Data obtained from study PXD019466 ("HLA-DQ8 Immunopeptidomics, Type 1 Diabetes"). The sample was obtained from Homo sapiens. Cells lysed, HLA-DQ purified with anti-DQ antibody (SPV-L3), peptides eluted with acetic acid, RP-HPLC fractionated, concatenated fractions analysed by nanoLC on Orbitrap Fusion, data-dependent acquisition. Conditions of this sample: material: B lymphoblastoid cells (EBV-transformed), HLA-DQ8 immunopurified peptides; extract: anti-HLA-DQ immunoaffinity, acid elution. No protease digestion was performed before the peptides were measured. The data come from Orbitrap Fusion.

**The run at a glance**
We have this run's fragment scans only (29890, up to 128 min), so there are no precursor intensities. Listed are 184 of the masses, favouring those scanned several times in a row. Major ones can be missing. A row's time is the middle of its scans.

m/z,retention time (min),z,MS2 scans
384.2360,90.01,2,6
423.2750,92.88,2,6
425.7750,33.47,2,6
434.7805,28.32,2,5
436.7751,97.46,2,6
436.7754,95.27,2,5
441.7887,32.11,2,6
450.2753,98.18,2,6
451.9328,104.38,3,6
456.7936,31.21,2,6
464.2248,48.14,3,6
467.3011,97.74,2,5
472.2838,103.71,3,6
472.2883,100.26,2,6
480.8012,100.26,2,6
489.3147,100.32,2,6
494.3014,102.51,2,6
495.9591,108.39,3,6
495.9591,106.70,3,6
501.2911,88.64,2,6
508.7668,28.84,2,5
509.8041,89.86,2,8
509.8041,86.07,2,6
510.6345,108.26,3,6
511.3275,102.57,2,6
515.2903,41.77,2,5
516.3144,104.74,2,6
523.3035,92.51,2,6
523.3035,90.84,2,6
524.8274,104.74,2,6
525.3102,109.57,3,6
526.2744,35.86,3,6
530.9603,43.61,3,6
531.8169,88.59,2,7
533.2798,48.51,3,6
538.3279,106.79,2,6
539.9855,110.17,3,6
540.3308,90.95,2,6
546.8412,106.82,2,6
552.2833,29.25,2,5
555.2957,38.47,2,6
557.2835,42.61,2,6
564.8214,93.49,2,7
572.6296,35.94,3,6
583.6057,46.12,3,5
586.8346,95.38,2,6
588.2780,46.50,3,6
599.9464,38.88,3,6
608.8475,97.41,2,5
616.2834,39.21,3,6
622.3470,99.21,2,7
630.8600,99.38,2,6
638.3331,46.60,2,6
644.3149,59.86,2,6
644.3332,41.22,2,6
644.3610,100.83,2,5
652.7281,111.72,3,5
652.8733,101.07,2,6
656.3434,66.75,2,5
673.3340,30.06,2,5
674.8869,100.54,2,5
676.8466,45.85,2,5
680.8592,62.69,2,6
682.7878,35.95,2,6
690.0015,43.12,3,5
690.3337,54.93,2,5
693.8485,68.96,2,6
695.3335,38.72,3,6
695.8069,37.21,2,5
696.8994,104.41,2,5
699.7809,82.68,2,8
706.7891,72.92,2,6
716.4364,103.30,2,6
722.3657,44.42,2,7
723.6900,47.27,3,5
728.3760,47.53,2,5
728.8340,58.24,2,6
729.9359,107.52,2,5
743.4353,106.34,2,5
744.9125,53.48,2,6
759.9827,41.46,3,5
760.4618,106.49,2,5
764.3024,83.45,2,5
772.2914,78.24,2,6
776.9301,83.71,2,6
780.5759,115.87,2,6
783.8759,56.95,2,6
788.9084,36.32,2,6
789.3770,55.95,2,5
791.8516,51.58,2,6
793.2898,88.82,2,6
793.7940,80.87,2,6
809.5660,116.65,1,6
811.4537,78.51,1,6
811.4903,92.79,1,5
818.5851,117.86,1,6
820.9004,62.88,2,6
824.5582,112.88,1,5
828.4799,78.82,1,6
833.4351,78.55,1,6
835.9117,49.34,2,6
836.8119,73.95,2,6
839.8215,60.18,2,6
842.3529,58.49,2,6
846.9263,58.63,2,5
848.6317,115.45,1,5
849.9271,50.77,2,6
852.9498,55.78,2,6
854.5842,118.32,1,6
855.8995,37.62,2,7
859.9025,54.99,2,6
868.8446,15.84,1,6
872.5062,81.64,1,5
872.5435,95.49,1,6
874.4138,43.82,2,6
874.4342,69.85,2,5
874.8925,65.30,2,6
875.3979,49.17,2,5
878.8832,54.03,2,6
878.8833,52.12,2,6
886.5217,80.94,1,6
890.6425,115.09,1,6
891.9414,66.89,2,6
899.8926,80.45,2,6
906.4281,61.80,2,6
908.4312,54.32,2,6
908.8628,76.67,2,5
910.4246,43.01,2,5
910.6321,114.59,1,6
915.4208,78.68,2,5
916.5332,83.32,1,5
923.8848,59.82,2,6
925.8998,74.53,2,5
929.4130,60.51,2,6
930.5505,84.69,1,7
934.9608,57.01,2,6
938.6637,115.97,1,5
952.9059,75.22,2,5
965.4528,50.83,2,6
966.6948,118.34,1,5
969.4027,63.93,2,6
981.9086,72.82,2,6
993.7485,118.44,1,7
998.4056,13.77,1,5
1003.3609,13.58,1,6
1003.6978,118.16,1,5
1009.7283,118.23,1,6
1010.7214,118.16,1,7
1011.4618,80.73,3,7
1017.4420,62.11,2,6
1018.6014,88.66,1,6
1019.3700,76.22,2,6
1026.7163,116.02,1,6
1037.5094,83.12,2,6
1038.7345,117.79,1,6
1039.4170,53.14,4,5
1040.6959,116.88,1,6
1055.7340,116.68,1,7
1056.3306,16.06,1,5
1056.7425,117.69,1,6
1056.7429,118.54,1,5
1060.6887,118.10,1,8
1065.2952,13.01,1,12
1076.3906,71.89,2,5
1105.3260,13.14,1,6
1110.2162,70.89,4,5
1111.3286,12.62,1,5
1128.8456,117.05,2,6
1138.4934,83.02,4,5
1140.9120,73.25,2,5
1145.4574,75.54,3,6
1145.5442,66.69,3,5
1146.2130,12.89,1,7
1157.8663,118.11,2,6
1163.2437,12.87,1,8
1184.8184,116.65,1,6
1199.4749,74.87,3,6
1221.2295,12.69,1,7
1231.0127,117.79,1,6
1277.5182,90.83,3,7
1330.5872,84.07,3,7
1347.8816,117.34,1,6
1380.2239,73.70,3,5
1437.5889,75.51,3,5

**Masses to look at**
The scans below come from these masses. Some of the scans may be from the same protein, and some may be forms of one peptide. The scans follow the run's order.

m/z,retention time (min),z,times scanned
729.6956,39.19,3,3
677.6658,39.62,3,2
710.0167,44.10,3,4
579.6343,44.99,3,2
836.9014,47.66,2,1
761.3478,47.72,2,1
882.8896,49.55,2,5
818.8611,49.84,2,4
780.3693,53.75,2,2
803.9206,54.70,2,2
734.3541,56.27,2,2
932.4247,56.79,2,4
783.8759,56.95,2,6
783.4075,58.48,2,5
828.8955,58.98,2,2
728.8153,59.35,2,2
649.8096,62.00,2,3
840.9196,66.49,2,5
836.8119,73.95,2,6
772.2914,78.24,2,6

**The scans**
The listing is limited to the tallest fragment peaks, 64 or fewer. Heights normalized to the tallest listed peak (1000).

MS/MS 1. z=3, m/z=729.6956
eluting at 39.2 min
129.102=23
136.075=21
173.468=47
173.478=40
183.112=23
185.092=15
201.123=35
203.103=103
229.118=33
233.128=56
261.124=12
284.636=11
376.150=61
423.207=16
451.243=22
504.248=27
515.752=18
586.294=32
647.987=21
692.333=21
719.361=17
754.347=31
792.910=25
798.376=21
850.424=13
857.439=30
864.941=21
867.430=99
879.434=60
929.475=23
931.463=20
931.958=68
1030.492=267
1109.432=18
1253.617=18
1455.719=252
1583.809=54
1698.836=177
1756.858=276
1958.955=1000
Candidate: IDPYDKPNTIYIERHEPS (99%)
Source protein: Sortilin-related receptor (SORL1, Q92673)
Assigned peaks:
| m/z | ion |
|---|---|
| 136.075 | immonium Y |
| 185.092 | y2-H2O |
| 201.123 | a2 |
| 203.103 | y2 |
| 229.118 | b2 |
| 233.128 | int PY-CO |
| 261.124 | int PY |
| 376.150 | int DPY |
| 423.207 | int ERH |
| 504.248 | int PYDK |
| 515.752 | y8²⁺ |
| 719.361 | y12-H2O²⁺ |
| 754.347 | y6 |
| 867.430 | y7 |
| 931.463 | y15²⁺ |
| 1030.492 | y8 |
| 1455.719 | y12 |
| 1583.809 | y13 |
| 1698.836 | y14 |
| 1958.955 | y16 |

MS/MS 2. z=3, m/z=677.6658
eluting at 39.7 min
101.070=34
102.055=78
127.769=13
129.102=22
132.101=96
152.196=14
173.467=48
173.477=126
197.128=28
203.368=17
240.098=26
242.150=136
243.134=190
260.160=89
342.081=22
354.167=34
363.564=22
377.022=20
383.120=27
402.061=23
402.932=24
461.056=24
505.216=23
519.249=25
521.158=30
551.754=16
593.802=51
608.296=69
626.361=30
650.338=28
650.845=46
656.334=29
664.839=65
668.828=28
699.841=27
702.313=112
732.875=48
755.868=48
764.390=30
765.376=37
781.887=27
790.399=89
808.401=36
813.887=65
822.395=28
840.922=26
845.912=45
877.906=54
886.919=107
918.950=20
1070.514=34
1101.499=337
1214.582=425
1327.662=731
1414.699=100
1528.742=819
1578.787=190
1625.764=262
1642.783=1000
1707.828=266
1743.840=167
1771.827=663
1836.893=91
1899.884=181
Candidate: KPVM(ox)DDQRDLISNNEQL (99%)
Source protein: HLA class II histocompatibility antigen gamma chain (CD74, P04233)
Assigned peaks:
| m/z | ion |
|---|---|
| 101.070 | immonium Q |
| 102.055 | immonium E |
| 132.101 | y1 |
| 197.128 | int PV |
| 242.150 | y2-H2O |
| 243.134 | y2-NH3 |
| 260.160 | y2 |
| 656.334 | y11-H2O²⁺ |
| 702.313 | b6 |
| 755.868 | b13-H2O²⁺ |
| 877.906 | b15-NH3²⁺ |
| 1101.499 | b9 |
| 1214.582 | b10 |
| 1327.662 | b11 |
| 1414.699 | b12 |
| 1528.742 | b13 |
| 1578.787 | b14-CH4SO |
| 1625.764 | b14-NH3 |
| 1642.783 | b14 |
| 1707.828 | b15-CH4SO |
| 1743.840 | a15 |
| 1771.827 | b15 |
| 1899.884 | b16 |

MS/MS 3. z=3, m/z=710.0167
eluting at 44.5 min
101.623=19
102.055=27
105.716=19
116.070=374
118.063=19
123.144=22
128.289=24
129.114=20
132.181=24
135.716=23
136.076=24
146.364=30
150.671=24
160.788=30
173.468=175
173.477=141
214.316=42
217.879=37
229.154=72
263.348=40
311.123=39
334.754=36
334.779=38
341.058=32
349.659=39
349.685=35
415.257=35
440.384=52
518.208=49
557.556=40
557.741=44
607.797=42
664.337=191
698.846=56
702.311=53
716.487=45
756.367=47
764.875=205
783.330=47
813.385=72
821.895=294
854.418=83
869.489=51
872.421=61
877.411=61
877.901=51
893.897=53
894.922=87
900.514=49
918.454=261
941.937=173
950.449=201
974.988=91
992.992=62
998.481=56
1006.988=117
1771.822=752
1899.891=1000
Relative to scan 2, the neutral mass is about 97.05 Da heavier. Shared peaks include that scan's b6, b15 and b16. Moved by the same mass: scan 2's y1 to 229.154 (y2 here).
Candidate: KPVM(ox)DDQRDLISNNEQLP (90%)
Source protein: HLA class II histocompatibility antigen gamma chain (CD74, P04233)
Assigned peaks:
| m/z | ion |
|---|---|
| 102.055 | immonium E |
| 116.070 | y1 |
| 129.114 | immonium R |
| 229.154 | y2 |
| 607.797 | b10²⁺ |
| 664.337 | b11²⁺ |
| 698.846 | b12-H2O²⁺ |
| 702.311 | b6 |
| 756.367 | b13-NH3²⁺ |
| 764.875 | b13²⁺ |
| 813.385 | b14-NH3²⁺ |
| 821.895 | b14²⁺ |
| 877.411 | b15-H2O²⁺ |
| 877.901 | b15-NH3²⁺ |
| 893.897 | y15-NH3²⁺ |
| 941.937 | b16-NH3²⁺ |
| 950.449 | b16²⁺ |
| 998.481 | b17-NH3²⁺ |
| 1006.988 | b17²⁺ |
| 1771.822 | b15 |
| 1899.891 | b16 |

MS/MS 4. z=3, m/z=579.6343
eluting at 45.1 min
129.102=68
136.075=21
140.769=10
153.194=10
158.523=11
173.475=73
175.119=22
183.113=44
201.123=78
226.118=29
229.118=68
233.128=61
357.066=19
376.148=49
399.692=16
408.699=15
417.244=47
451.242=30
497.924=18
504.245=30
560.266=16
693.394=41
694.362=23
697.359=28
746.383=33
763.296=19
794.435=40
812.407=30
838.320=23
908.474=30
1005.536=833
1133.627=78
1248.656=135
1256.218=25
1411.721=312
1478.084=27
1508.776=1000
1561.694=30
Compared with scan 1, this peptide measures about 450.18 Da lighter. The peaks in common include that scan's b2. Shifted by that mass: scan 1's y7 to 417.244 (y3 here), y12 to 1005.536 (y8 here), y13 to 1133.627 (y9 here), y14 to 1248.656 (y10 here), y16 to 1508.776 (y12 here).
Candidate: IDPYDKPNTIYIER (99%)
Source protein: Sortilin-related receptor (SORL1, Q92673)
Assigned peaks:
| m/z | ion |
|---|---|
| 136.075 | immonium Y |
| 175.119 | y1 |
| 201.123 | a2 |
| 229.118 | b2 |
| 376.148 | int DPY |
| 417.244 | y3 |
| 504.245 | int PYDK |
| 693.394 | y5 |
| 697.359 | y11-H2O²⁺ |
| 746.383 | y12-NH3²⁺ |
| 794.435 | y6 |
| 812.407 | y13²⁺ |
| 908.474 | y7 |
| 1005.536 | y8 |
| 1133.627 | y9 |
| 1248.656 | y10 |
| 1411.721 | y11 |
| 1508.776 | y12 |

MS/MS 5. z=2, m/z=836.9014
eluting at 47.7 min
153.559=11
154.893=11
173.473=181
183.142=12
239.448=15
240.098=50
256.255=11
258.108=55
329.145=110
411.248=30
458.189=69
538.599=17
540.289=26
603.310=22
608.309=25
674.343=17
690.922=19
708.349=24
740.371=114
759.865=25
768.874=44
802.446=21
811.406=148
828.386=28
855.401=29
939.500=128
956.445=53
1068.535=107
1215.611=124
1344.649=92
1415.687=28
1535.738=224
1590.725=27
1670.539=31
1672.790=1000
Candidate: (ac)-SQAEFEKAAEEVRH (99%)
Source protein: Acyl-CoA-binding protein (DBI, P07108)
Assigned peaks:
| m/z | ion |
|---|---|
| 240.098 | b2-H2O |
| 258.108 | b2 |
| 329.145 | b3 |
| 411.248 | y3 |
| 458.189 | b4 |
| 540.289 | y4 |
| 608.309 | y10²⁺ |
| 708.349 | y12²⁺ |
| 740.371 | y6 |
| 811.406 | y7 |
| 828.386 | parent-NH3²⁺ |
| 939.500 | y8 |
| 1068.535 | y9 |
| 1215.611 | y10 |
| 1344.649 | y11 |
| 1415.687 | y12 |
| 1672.790 | parent |

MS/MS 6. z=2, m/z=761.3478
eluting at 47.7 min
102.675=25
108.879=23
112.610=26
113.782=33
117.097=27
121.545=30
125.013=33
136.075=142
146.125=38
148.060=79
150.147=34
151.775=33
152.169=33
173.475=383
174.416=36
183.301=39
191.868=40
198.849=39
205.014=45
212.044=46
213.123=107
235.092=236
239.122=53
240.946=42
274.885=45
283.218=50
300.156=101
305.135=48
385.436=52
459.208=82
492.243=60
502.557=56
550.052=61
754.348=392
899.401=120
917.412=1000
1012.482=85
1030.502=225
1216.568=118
Candidate: HPINEYYIADASE (99%)
Source protein: Sortilin-related receptor (SORL1, Q92673)
Assigned peaks:
| m/z | ion |
|---|---|
| 136.075 | immonium Y |
| 148.060 | y1 |
| 235.092 | y2 |
| 300.156 | int IAD |
| 459.208 | b7²⁺ |
| 754.348 | b6 |
| 899.401 | b7-H2O |
| 917.412 | b7 |
| 1012.482 | b8-H2O |
| 1030.502 | b8 |
| 1216.568 | b10 |

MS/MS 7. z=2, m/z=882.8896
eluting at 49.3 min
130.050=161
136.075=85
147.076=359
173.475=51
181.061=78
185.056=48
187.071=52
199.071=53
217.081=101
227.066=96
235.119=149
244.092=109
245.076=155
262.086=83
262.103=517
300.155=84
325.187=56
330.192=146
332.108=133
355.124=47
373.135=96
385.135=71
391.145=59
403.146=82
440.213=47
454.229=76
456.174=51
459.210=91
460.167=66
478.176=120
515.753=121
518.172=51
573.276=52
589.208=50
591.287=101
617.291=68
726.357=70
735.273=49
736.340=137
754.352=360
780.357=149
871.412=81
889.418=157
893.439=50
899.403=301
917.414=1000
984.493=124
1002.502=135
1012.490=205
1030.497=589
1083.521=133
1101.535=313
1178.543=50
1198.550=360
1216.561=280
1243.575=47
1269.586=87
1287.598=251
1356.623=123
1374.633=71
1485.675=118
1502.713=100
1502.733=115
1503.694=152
Relative to scan 6, this peptide measures about 243.08 Da heavier. Shared peaks include scan 6's b6, b7, b7²⁺, b8 and b10. Moved by the same mass: scan 6's y1 to 391.145 (y3 here), y2 to 478.176 (y4 here).
Candidate: HPINEYYIADASEDQ (99%)
Source protein: Sortilin-related receptor (SORL1, Q92673)
Assigned peaks:
| m/z | ion |
|---|---|
| 130.050 | y1-NH3 |
| 136.075 | immonium Y |
| 147.076 | y1 |
| 187.071 | int AD |
| 199.071 | int SE-H2O |
| 217.081 | int SE |
| 235.119 | b2 |
| 244.092 | y2-H2O |
| 245.076 | y2-NH3 |
| 262.103 | y2 |
| 300.155 | int IAD |
| 325.187 | int PIN |
| 330.192 | b3-H2O |
| 332.108 | int SED |
| 373.135 | y3-H2O |
| 391.145 | y3 |
| 403.146 | int DASE |
| 454.229 | int PINE |
| 456.174 | int EYY |
| 459.210 | b7²⁺ |
| 460.167 | y4-H2O |
| 478.176 | y4 |
| 515.753 | b8²⁺ |
| 573.276 | b5-H2O |
| 591.287 | b5 |
| 617.291 | int PINEY |
| 726.357 | a6 |
| 735.273 | y7 |
| 736.340 | b6-H2O |
| 754.352 | b6 |
| 780.357 | int PINEYY |
| 889.418 | a7 |
| 899.403 | b7-H2O |
| 917.414 | b7 |
| 1002.502 | a8 |
| 1012.490 | b8-H2O |
| 1030.497 | b8 |
| 1083.521 | b9-H2O |
| 1101.535 | b9 |
| 1198.550 | b10-H2O |
| 1216.561 | b10 |
| 1269.586 | b11-H2O |
| 1287.598 | b11 |
| 1356.623 | b12-H2O |
| 1374.633 | b12 |
| 1485.675 | b13-H2O |

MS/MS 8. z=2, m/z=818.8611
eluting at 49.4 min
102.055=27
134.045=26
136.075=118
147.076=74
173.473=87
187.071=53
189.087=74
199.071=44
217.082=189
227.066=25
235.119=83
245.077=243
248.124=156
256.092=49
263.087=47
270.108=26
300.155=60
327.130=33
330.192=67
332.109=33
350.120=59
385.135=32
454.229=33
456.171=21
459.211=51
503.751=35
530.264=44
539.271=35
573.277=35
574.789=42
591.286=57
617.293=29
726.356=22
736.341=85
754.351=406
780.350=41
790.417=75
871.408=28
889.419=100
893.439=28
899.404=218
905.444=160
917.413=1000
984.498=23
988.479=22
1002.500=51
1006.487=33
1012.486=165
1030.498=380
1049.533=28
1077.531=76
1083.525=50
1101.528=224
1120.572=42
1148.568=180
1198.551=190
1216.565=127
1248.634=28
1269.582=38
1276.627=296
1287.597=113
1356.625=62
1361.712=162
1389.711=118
Relative to scan 6, the neutral mass is about 115.03 Da heavier. Shared peaks include that scan's b6, b7, b7²⁺, b8 and b10. Shifted by that mass: that scan's y1 to 263.087 (y2 here), y2 to 350.120 (y3 here).
Candidate: HPINEYYIADASED (99%)
Source protein: Sortilin-related receptor (SORL1, Q92673)
Assigned peaks:
| m/z | ion |
|---|---|
| 102.055 | immonium E |
| 134.045 | y1 |
| 136.075 | immonium Y |
| 187.071 | int AD |
| 189.087 | int SE-CO |
| 199.071 | int SE-H2O |
| 217.082 | int SE |
| 235.119 | b2 |
| 245.077 | y2-H2O |
| 263.087 | y2 |
| 300.155 | int IAD |
| 330.192 | b3-H2O |
| 332.109 | y3-H2O |
| 350.120 | y3 |
| 454.229 | int PINE |
| 459.211 | b7²⁺ |
| 573.277 | b5-H2O |
| 591.286 | b5 |
| 617.293 | int PINEY |
| 726.356 | a6 |
| 736.341 | b6-H2O |
| 754.351 | b6 |
| 780.350 | int PINEYY |
| 889.419 | a7 |
| 899.404 | b7-H2O |
| 917.413 | b7 |
| 1002.500 | a8 |
| 1012.486 | b8-H2O |
| 1030.498 | b8 |
| 1083.525 | b9-H2O |
| 1101.528 | b9 |
| 1198.551 | b10-H2O |
| 1216.565 | b10 |
| 1269.582 | b11-H2O |
| 1287.597 | b11 |
| 1356.625 | b12-H2O |

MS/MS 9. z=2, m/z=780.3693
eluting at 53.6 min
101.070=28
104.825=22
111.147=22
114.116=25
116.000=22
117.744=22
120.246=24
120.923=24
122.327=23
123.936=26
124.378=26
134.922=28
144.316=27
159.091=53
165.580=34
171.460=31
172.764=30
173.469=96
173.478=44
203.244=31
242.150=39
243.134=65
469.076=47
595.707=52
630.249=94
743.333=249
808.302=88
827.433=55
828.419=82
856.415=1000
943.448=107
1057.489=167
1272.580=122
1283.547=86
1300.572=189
Compared with scan 2, this peptide measures about 471.25 Da lighter. Moved by the same mass: scan 2's b9 to 630.249 (b5 here), b10 to 743.333 (b6 here), b11 to 856.415 (b7 here), b12 to 943.448 (b8 here), b13 to 1057.489 (b9 here).
Candidate: DDQRDLISNNEQL (99%)
Source protein: HLA class II histocompatibility antigen gamma chain (CD74, P04233)
Assigned peaks:
| m/z | ion |
|---|---|
| 101.070 | immonium Q |
| 242.150 | y2-H2O |
| 243.134 | y2-NH3 |
| 630.249 | b5 |
| 743.333 | b6 |
| 828.419 | a7 |
| 856.415 | b7 |
| 943.448 | b8 |
| 1057.489 | b9 |
| 1272.580 | a11 |
| 1283.547 | b11-NH3 |
| 1300.572 | b11 |

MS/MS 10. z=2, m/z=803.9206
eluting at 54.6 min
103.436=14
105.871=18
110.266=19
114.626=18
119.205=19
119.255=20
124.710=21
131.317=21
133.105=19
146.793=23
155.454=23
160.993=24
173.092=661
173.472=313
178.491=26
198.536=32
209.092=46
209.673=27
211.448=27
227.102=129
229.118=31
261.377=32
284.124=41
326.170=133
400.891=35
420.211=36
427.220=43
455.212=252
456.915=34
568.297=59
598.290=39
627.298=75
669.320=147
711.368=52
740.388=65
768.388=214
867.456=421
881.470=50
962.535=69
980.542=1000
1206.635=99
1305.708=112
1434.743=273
Candidate: GPKEGEAVVLPEVEPG (99%)
Source protein: Syndecan-1 (SDC1, P18827)
Assigned peaks:
| m/z | ion |
|---|---|
| 173.092 | y2 |
| 209.092 | int PE-H2O |
| 227.102 | int PE |
| 229.118 | int EV |
| 284.124 | y3-H2O |
| 326.170 | int PEV |
| 455.212 | int PEVE |
| 627.298 | y6 |
| 669.320 | b7 |
| 740.388 | y7 |
| 768.388 | b8 |
| 867.456 | b9 |
| 962.535 | b10-H2O |
| 980.542 | b10 |
| 1206.635 | b12 |
| 1305.708 | b13 |
| 1434.743 | b14 |

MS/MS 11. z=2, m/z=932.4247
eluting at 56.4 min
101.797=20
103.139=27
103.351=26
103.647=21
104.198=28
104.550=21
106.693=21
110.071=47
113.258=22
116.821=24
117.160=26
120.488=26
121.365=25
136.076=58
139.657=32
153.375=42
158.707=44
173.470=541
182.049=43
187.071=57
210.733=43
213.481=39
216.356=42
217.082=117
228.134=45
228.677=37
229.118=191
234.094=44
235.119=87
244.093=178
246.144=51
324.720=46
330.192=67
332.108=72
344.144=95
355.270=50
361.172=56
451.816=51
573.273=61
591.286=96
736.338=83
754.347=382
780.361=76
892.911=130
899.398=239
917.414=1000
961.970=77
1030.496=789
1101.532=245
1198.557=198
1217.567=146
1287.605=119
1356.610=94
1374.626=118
Against scan 7, this peptide measures about 99.07 Da heavier. The peaks in common include scan 7's b2, b5, b6, b7, b8, b9, b11 and b12. Moved by the same mass: that scan's y1 to 246.144 (y2 here), y2 to 361.172 (y3 here).
Candidate: HPINEYYIADASEDQV (99%)
Source protein: Sortilin-related receptor (SORL1, Q92673)
Assigned peaks:
| m/z | ion |
|---|---|
| 110.071 | immonium H |
| 136.076 | immonium Y |
| 187.071 | int AD |
| 217.082 | int SE |
| 228.134 | y2-H2O |
| 229.118 | y2-NH3 |
| 235.119 | b2 |
| 244.093 | int NE |
| 246.144 | y2 |
| 330.192 | b3-H2O |
| 332.108 | int SED |
| 344.144 | y3-NH3 |
| 361.172 | y3 |
| 573.273 | b5-H2O |
| 591.286 | b5 |
| 736.338 | b6-H2O |
| 754.347 | b6 |
| 899.398 | b7-H2O |
| 917.414 | b7 |
| 1030.496 | b8 |
| 1101.532 | b9 |
| 1198.557 | b10-H2O |
| 1287.605 | b11 |
| 1356.610 | b12-H2O |
| 1374.626 | b12 |

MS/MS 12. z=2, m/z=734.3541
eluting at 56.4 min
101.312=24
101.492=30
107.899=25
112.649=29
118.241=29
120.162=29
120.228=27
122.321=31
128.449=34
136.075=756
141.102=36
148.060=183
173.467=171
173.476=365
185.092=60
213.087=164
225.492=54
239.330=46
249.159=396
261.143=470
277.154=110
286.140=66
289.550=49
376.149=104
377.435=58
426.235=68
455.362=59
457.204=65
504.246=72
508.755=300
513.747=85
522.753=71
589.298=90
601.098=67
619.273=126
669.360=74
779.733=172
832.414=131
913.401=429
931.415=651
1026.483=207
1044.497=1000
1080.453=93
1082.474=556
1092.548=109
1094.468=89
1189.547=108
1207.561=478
Candidate: DPYDKPNTIYIE (99%)
Source protein: Sortilin-related receptor (SORL1, Q92673)
Assigned peaks:
| m/z | ion |
|---|---|
| 136.075 | immonium Y |
| 148.060 | y1 |
| 185.092 | a2 |
| 213.087 | b2 |
| 249.159 | int IY-CO |
| 261.143 | y2 |
| 277.154 | int IY |
| 376.149 | b3 |
| 426.235 | int PNTI |
| 457.204 | b8-H2O²⁺ |
| 504.246 | int PYDK |
| 513.747 | b9-H2O²⁺ |
| 522.753 | b9²⁺ |
| 589.298 | int PNTIY |
| 619.273 | b5 |
| 832.414 | y7-NH3 |
| 913.401 | b8-H2O |
| 931.415 | b8 |
| 1026.483 | b9-H2O |
| 1044.497 | b9 |
| 1092.548 | y9 |
| 1189.547 | b10-H2O |
| 1207.561 | b10 |

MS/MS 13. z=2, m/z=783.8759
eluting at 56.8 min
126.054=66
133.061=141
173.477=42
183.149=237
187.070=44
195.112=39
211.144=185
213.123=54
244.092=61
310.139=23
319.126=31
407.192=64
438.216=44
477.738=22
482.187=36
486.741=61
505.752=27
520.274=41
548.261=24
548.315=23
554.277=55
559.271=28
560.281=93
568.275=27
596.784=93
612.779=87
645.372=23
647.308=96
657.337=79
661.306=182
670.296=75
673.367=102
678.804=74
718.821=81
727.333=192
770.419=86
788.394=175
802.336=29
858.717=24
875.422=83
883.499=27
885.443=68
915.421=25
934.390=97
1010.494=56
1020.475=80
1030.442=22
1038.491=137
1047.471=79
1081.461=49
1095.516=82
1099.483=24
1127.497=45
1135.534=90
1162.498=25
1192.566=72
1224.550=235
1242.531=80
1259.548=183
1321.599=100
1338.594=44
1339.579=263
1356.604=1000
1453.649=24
Candidate: IPPPDIHIDSYGEN (99%)
Source protein: Sortilin-related receptor (SORL1, Q92673)
Assigned peaks:
| m/z | ion |
|---|---|
| 133.061 | y1 |
| 183.149 | a2 |
| 187.070 | int GE |
| 195.112 | int PP |
| 211.144 | b2 |
| 244.092 | y2-H2O |
| 310.139 | int PPD |
| 319.126 | y3 |
| 407.192 | int PPPD |
| 482.187 | y4 |
| 520.274 | b5 |
| 560.281 | int PPDIH |
| 657.337 | int PPPDIH |
| 670.296 | y12-NH3²⁺ |
| 673.367 | int PPDIHI |
| 678.804 | y12²⁺ |
| 718.821 | y13-NH3²⁺ |
| 727.333 | y13²⁺ |
| 770.419 | b7 |
| 883.499 | b8 |
| 934.390 | y8 |
| 1030.442 | y9-NH3 |
| 1047.471 | y9 |
| 1162.498 | y10 |
| 1242.531 | y11-NH3 |
| 1259.548 | y11 |
| 1338.594 | y12-H2O |
| 1339.579 | y12-NH3 |
| 1356.604 | y12 |
| 1453.649 | y13 |

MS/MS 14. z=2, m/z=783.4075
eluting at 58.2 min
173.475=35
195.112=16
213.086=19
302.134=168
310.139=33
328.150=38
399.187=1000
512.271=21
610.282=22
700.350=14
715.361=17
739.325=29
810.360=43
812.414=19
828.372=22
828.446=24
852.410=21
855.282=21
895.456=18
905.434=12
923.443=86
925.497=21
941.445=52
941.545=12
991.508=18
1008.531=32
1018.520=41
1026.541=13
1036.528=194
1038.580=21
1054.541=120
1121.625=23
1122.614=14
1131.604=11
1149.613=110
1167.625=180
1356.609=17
Candidate: EPKSGEEALIIPPDA (90%)
Source protein: Integral membrane protein 2B (ITM2B, Q9Y287)
Assigned peaks:
| m/z | ion |
|---|---|
| 195.112 | int PP |
| 213.086 | int PD |
| 302.134 | y3 |
| 310.139 | int PPD |
| 399.187 | y4 |
| 512.271 | y5 |
| 610.282 | b6-H2O |
| 739.325 | b7-H2O |
| 810.360 | b8-H2O |
| 828.372 | b8 |
| 923.443 | b9-H2O |
| 1026.541 | a10 |
| 1036.528 | b10-H2O |
| 1054.541 | b10 |
| 1149.613 | b11-H2O |
| 1167.625 | b11 |

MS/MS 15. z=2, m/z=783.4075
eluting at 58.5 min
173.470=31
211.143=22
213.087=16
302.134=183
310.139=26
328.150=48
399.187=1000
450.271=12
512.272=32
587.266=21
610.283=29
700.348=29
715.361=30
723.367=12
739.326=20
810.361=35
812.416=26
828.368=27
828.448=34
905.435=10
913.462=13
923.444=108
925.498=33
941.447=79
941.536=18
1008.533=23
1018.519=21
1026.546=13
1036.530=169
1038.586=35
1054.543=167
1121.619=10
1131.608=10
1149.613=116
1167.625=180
Same precursor as scan 14 and at about the same time. The peaks in common include scan 14's b8, b10, b11, y3, y4 and y5.
Candidate: EPKSGEEALIIPPDA (90%)
Source protein: Integral membrane protein 2B (ITM2B, Q9Y287)
Assigned peaks:
| m/z | ion |
|---|---|
| 211.143 | int IP |
| 213.087 | int PD |
| 302.134 | y3 |
| 310.139 | int PPD |
| 399.187 | y4 |
| 512.272 | y5 |
| 610.283 | b6-H2O |
| 739.326 | b7-H2O |
| 810.361 | b8-H2O |
| 828.368 | b8 |
| 913.462 | a9 |
| 923.444 | b9-H2O |
| 941.447 | b9 |
| 1026.546 | a10 |
| 1036.530 | b10-H2O |
| 1054.543 | b10 |
| 1149.613 | b11-H2O |
| 1167.625 | b11 |

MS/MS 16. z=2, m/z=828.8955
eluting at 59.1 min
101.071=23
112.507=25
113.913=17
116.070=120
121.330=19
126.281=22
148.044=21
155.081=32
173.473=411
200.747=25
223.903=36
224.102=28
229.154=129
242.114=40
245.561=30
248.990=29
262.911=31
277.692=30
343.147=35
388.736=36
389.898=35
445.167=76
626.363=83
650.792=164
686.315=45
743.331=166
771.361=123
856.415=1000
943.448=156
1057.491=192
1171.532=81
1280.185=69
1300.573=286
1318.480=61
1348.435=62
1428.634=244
Against scan 9, this peptide measures about 97.05 Da heavier. Recurring here: scan 9's b6, b7, b8, b9 and b11.
Candidate: DDQRDLISNNEQLP (99%)
Source protein: HLA class II histocompatibility antigen gamma chain (CD74, P04233)
Assigned peaks:
| m/z | ion |
|---|---|
| 101.071 | immonium Q |
| 116.070 | y1 |
| 229.154 | y2 |
| 445.167 | int SNNE |
| 650.792 | b11²⁺ |
| 743.331 | b6 |
| 771.361 | b13²⁺ |
| 856.415 | b7 |
| 943.448 | b8 |
| 1057.491 | b9 |
| 1171.532 | b10 |
| 1300.573 | b11 |
| 1428.634 | b12 |

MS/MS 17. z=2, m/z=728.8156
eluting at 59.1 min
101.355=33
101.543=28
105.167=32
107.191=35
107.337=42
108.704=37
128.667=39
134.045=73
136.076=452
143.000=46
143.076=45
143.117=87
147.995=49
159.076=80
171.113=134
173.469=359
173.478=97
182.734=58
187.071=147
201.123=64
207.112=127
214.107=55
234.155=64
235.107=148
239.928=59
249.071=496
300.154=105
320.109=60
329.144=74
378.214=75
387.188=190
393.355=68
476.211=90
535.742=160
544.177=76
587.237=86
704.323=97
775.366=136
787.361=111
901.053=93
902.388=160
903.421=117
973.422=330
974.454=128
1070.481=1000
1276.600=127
Candidate: AVEFQEAQAYADD (99%)
Source protein: Ras-related protein Rab-5C (RAB5C, P51148)
Assigned peaks:
| m/z | ion |
|---|---|
| 134.045 | y1 |
| 136.076 | immonium Y |
| 143.117 | a2 |
| 171.113 | b2 |
| 249.071 | y2 |
| 300.154 | b3 |
| 320.109 | y3 |
| 329.144 | int QEA |
| 476.211 | int FQEA |
| 704.323 | b6 |
| 775.366 | b7 |
| 903.421 | b8 |
| 974.454 | b9 |

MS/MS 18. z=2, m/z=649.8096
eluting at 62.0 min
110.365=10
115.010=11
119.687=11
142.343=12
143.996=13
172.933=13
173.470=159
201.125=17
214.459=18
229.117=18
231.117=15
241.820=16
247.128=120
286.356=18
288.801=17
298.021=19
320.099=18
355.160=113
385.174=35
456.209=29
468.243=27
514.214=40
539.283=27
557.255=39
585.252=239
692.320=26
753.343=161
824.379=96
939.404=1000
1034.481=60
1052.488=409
Candidate: APSEAEPAADLID (98%)
Source protein: Target of Myb1 membrane trafficking protein (TOM1, O60784)
Assigned peaks:
| m/z | ion |
|---|---|
| 229.117 | y2-H2O |
| 247.128 | y2 |
| 355.160 | int PAAD |
| 385.174 | b4 |
| 456.209 | b5 |
| 468.243 | int PAADL |
| 514.214 | int PSEAE |
| 557.255 | a6 |
| 585.252 | b6 |
| 753.343 | b8 |
| 824.379 | b9 |
| 939.404 | b10 |
| 1034.481 | b11-H2O |
| 1052.488 | b11 |

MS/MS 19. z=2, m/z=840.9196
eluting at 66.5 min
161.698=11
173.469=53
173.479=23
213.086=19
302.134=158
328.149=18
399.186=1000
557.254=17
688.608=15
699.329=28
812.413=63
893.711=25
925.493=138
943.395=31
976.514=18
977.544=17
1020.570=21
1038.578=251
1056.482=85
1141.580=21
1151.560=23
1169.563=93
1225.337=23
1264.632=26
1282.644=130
Relative to scan 14, this peptide measures about 115.02 Da heavier. The peaks in common include scan 14's y3 and y4. Moved by the same mass: scan 14's b8 to 943.395 (b9 here), b10 to 1169.563 (b11 here), b11 to 1282.644 (b12 here).
Candidate: DEPKSGEEALIIPPDA (90%)
Source protein: Integral membrane protein 2B (ITM2B, Q9Y287)
Assigned peaks:
| m/z | ion |
|---|---|
| 213.086 | int PD |
| 302.134 | y3 |
| 399.186 | y4 |
| 557.254 | b5 |
| 943.395 | b9 |
| 1056.482 | b10 |
| 1151.560 | b11-H2O |
| 1169.563 | b11 |
| 1264.632 | b12-H2O |
| 1282.644 | b12 |

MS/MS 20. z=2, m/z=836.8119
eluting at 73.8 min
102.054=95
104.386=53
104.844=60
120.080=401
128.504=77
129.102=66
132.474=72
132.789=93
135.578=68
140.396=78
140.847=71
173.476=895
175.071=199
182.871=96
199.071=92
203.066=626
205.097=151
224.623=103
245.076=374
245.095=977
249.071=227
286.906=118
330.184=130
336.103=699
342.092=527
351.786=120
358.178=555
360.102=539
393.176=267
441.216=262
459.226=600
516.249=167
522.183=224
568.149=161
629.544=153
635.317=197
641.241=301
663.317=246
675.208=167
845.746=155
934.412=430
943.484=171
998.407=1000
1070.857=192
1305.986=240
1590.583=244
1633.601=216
Candidate: EDDEDAPM(ox)ITGFSDD (90%)
Source protein: Sortilin-related receptor (SORL1, Q92673)
Assigned peaks:
| m/z | ion |
|---|---|
| 102.054 | a1 |
| 120.080 | immonium F |
| 245.076 | b2 |
| 249.071 | y2 |
| 336.103 | y3 |
| 342.092 | b3-H2O |
| 358.178 | int PM(ox)I |
| 360.102 | b3 |
| 393.176 | int TGFS |
| 459.226 | int PM(ox)IT |
| 516.249 | int PM(ox)ITG |
| 522.183 | y5-H2O |
| 641.241 | y6 |
| 663.317 | int PM(ox)ITGF |
| 675.208 | b6 |
| 934.412 | y9-CH4SO |
| 998.407 | y9 |

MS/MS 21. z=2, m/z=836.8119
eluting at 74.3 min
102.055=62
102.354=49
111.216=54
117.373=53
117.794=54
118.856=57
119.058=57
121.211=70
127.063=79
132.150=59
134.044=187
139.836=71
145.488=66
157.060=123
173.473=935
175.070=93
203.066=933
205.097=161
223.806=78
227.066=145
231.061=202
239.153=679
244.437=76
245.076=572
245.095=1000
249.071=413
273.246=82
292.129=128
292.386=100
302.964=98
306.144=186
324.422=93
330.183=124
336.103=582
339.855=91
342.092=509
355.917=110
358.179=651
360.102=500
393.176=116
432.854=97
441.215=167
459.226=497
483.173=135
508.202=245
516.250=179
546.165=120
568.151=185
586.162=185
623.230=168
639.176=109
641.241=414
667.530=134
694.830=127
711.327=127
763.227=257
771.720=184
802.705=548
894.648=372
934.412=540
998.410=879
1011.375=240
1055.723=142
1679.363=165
Same precursor as scan 20. The peaks in common include that scan's b2, b3, y2, y3, y6 and y9.
Candidate: EDDEDAPM(ox)ITGFSDD (99%)
Source protein: Sortilin-related receptor (SORL1, Q92673)
Assigned peaks:
| m/z | ion |
|---|---|
| 102.055 | a1 |
| 134.044 | y1 |
| 227.066 | b2-H2O |
| 231.061 | y2-H2O |
| 245.076 | b2 |
| 249.071 | y2 |
| 292.129 | int GFS |
| 306.144 | int TGF |
| 336.103 | y3 |
| 342.092 | b3-H2O |
| 358.179 | int PM(ox)I |
| 360.102 | b3 |
| 393.176 | int TGFS |
| 459.226 | int PM(ox)IT |
| 483.173 | y4 |
| 516.250 | int PM(ox)ITG |
| 586.162 | b5-H2O |
| 623.230 | y6-H2O |
| 641.241 | y6 |
| 934.412 | y9-CH4SO |
| 998.410 | y9 |

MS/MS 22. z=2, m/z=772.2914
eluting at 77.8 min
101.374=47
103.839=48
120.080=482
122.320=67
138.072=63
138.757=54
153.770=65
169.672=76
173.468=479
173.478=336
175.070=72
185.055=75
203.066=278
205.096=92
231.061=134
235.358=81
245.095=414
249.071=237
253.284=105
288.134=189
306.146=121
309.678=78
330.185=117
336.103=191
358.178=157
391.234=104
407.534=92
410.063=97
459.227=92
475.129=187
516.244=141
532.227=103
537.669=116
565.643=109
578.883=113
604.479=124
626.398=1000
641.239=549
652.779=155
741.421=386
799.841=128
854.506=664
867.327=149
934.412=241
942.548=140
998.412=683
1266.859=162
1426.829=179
Against scan 20, this peptide measures about 129.04 Da lighter. The peaks in common include scan 20's y2, y3, y6 and y9. Moved by the same mass: that scan's b3 to 231.061 (b2 here).
Candidate: DDEDAPM(ox)ITGFSDD (90%)
Source protein: Sortilin-related receptor (SORL1, Q92673)
Assigned peaks:
| m/z | ion |
|---|---|
| 120.080 | immonium F |
| 203.066 | a2 |
| 231.061 | b2 |
| 249.071 | y2 |
| 288.134 | int TGF-H2O |
| 306.146 | int TGF |
| 336.103 | y3 |
| 358.178 | int PM(ox)I |
| 459.227 | int PM(ox)IT |
| 475.129 | b4 |
| 516.244 | int PM(ox)ITG |
| 641.239 | y6 |
| 934.412 | y9-CH4SO |
| 998.412 | y9 |

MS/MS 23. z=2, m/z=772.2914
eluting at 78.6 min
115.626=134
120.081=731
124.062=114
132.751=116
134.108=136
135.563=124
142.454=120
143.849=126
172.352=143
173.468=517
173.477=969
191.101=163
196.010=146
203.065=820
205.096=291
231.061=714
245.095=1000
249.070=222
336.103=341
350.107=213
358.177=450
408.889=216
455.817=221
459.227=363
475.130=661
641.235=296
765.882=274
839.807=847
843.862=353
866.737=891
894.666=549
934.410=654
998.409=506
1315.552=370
Same precursor as scan 22. Recurring here: scan 22's b2, b4, y2, y3, y6 and y9.
Candidate: DDEDAPM(ox)ITGFSDD (90%)
Source protein: Sortilin-related receptor (SORL1, Q92673)
Assigned peaks:
| m/z | ion |
|---|---|
| 120.081 | immonium F |
| 203.065 | a2 |
| 231.061 | b2 |
| 249.070 | y2 |
| 336.103 | y3 |
| 358.177 | int PM(ox)I |
| 459.227 | int PM(ox)IT |
| 475.130 | b4 |
| 641.235 | y6 |
| 934.410 | y9-CH4SO |
| 998.409 | y9 |

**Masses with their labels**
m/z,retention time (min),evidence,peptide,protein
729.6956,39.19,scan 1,IDPYDKPNTIYIERHEPS,SORL1
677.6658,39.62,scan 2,KPVM(ox)DDQRDLISNNEQL,CD74
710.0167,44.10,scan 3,KPVM(ox)DDQRDLISNNEQLP,CD74
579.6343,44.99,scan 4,IDPYDKPNTIYIER,SORL1
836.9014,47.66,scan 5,(ac)-SQAEFEKAAEEVRH,DBI
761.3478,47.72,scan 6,HPINEYYIADASE,SORL1
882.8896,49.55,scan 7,HPINEYYIADASEDQ,SORL1
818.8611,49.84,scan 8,HPINEYYIADASED,SORL1
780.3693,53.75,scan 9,DDQRDLISNNEQL,CD74
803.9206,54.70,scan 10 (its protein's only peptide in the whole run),GPKEGEAVVLPEVEPG,SDC1 (rests on one peptide)
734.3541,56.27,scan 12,DPYDKPNTIYIE,SORL1
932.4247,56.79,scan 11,HPINEYYIADASEDQV,SORL1
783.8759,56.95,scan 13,IPPPDIHIDSYGEN,SORL1
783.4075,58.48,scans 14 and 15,EPKSGEEALIIPPDA,ITM2B
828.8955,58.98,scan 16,DDQRDLISNNEQLP,CD74
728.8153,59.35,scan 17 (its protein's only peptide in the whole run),AVEFQEAQAYADD,RAB5C (rests on one peptide)
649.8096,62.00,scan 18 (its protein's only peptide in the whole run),APSEAEPAADLID,TOM1 (rests on one peptide)
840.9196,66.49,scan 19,DEPKSGEEALIIPPDA,ITM2B
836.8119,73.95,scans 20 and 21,EDDEDAPM(ox)ITGFSDD,SORL1
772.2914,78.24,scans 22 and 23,DDEDAPM(ox)ITGFSDD,SORL1

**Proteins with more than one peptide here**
- Scans 1, 4, 6, 7, 8, 11, 12, 13, 20, 21, 22 and 23: 10 peptides of Sortilin-related receptor (SORL1, Q92673). These scans cover residues 255-272, 344-359, 1748-1761 and 2194-2208 of its 2214 residues.
- Scans 2, 3, 9 and 16: 4 peptides of HLA class II histocompatibility antigen gamma chain (CD74, P04233). These scans cover residues 14-31 of its 296 residues.
- Scans 14, 15 and 19: 2 peptides of Integral membrane protein 2B (ITM2B, Q9Y287). These scans cover residues 18-33 of its 266 residues.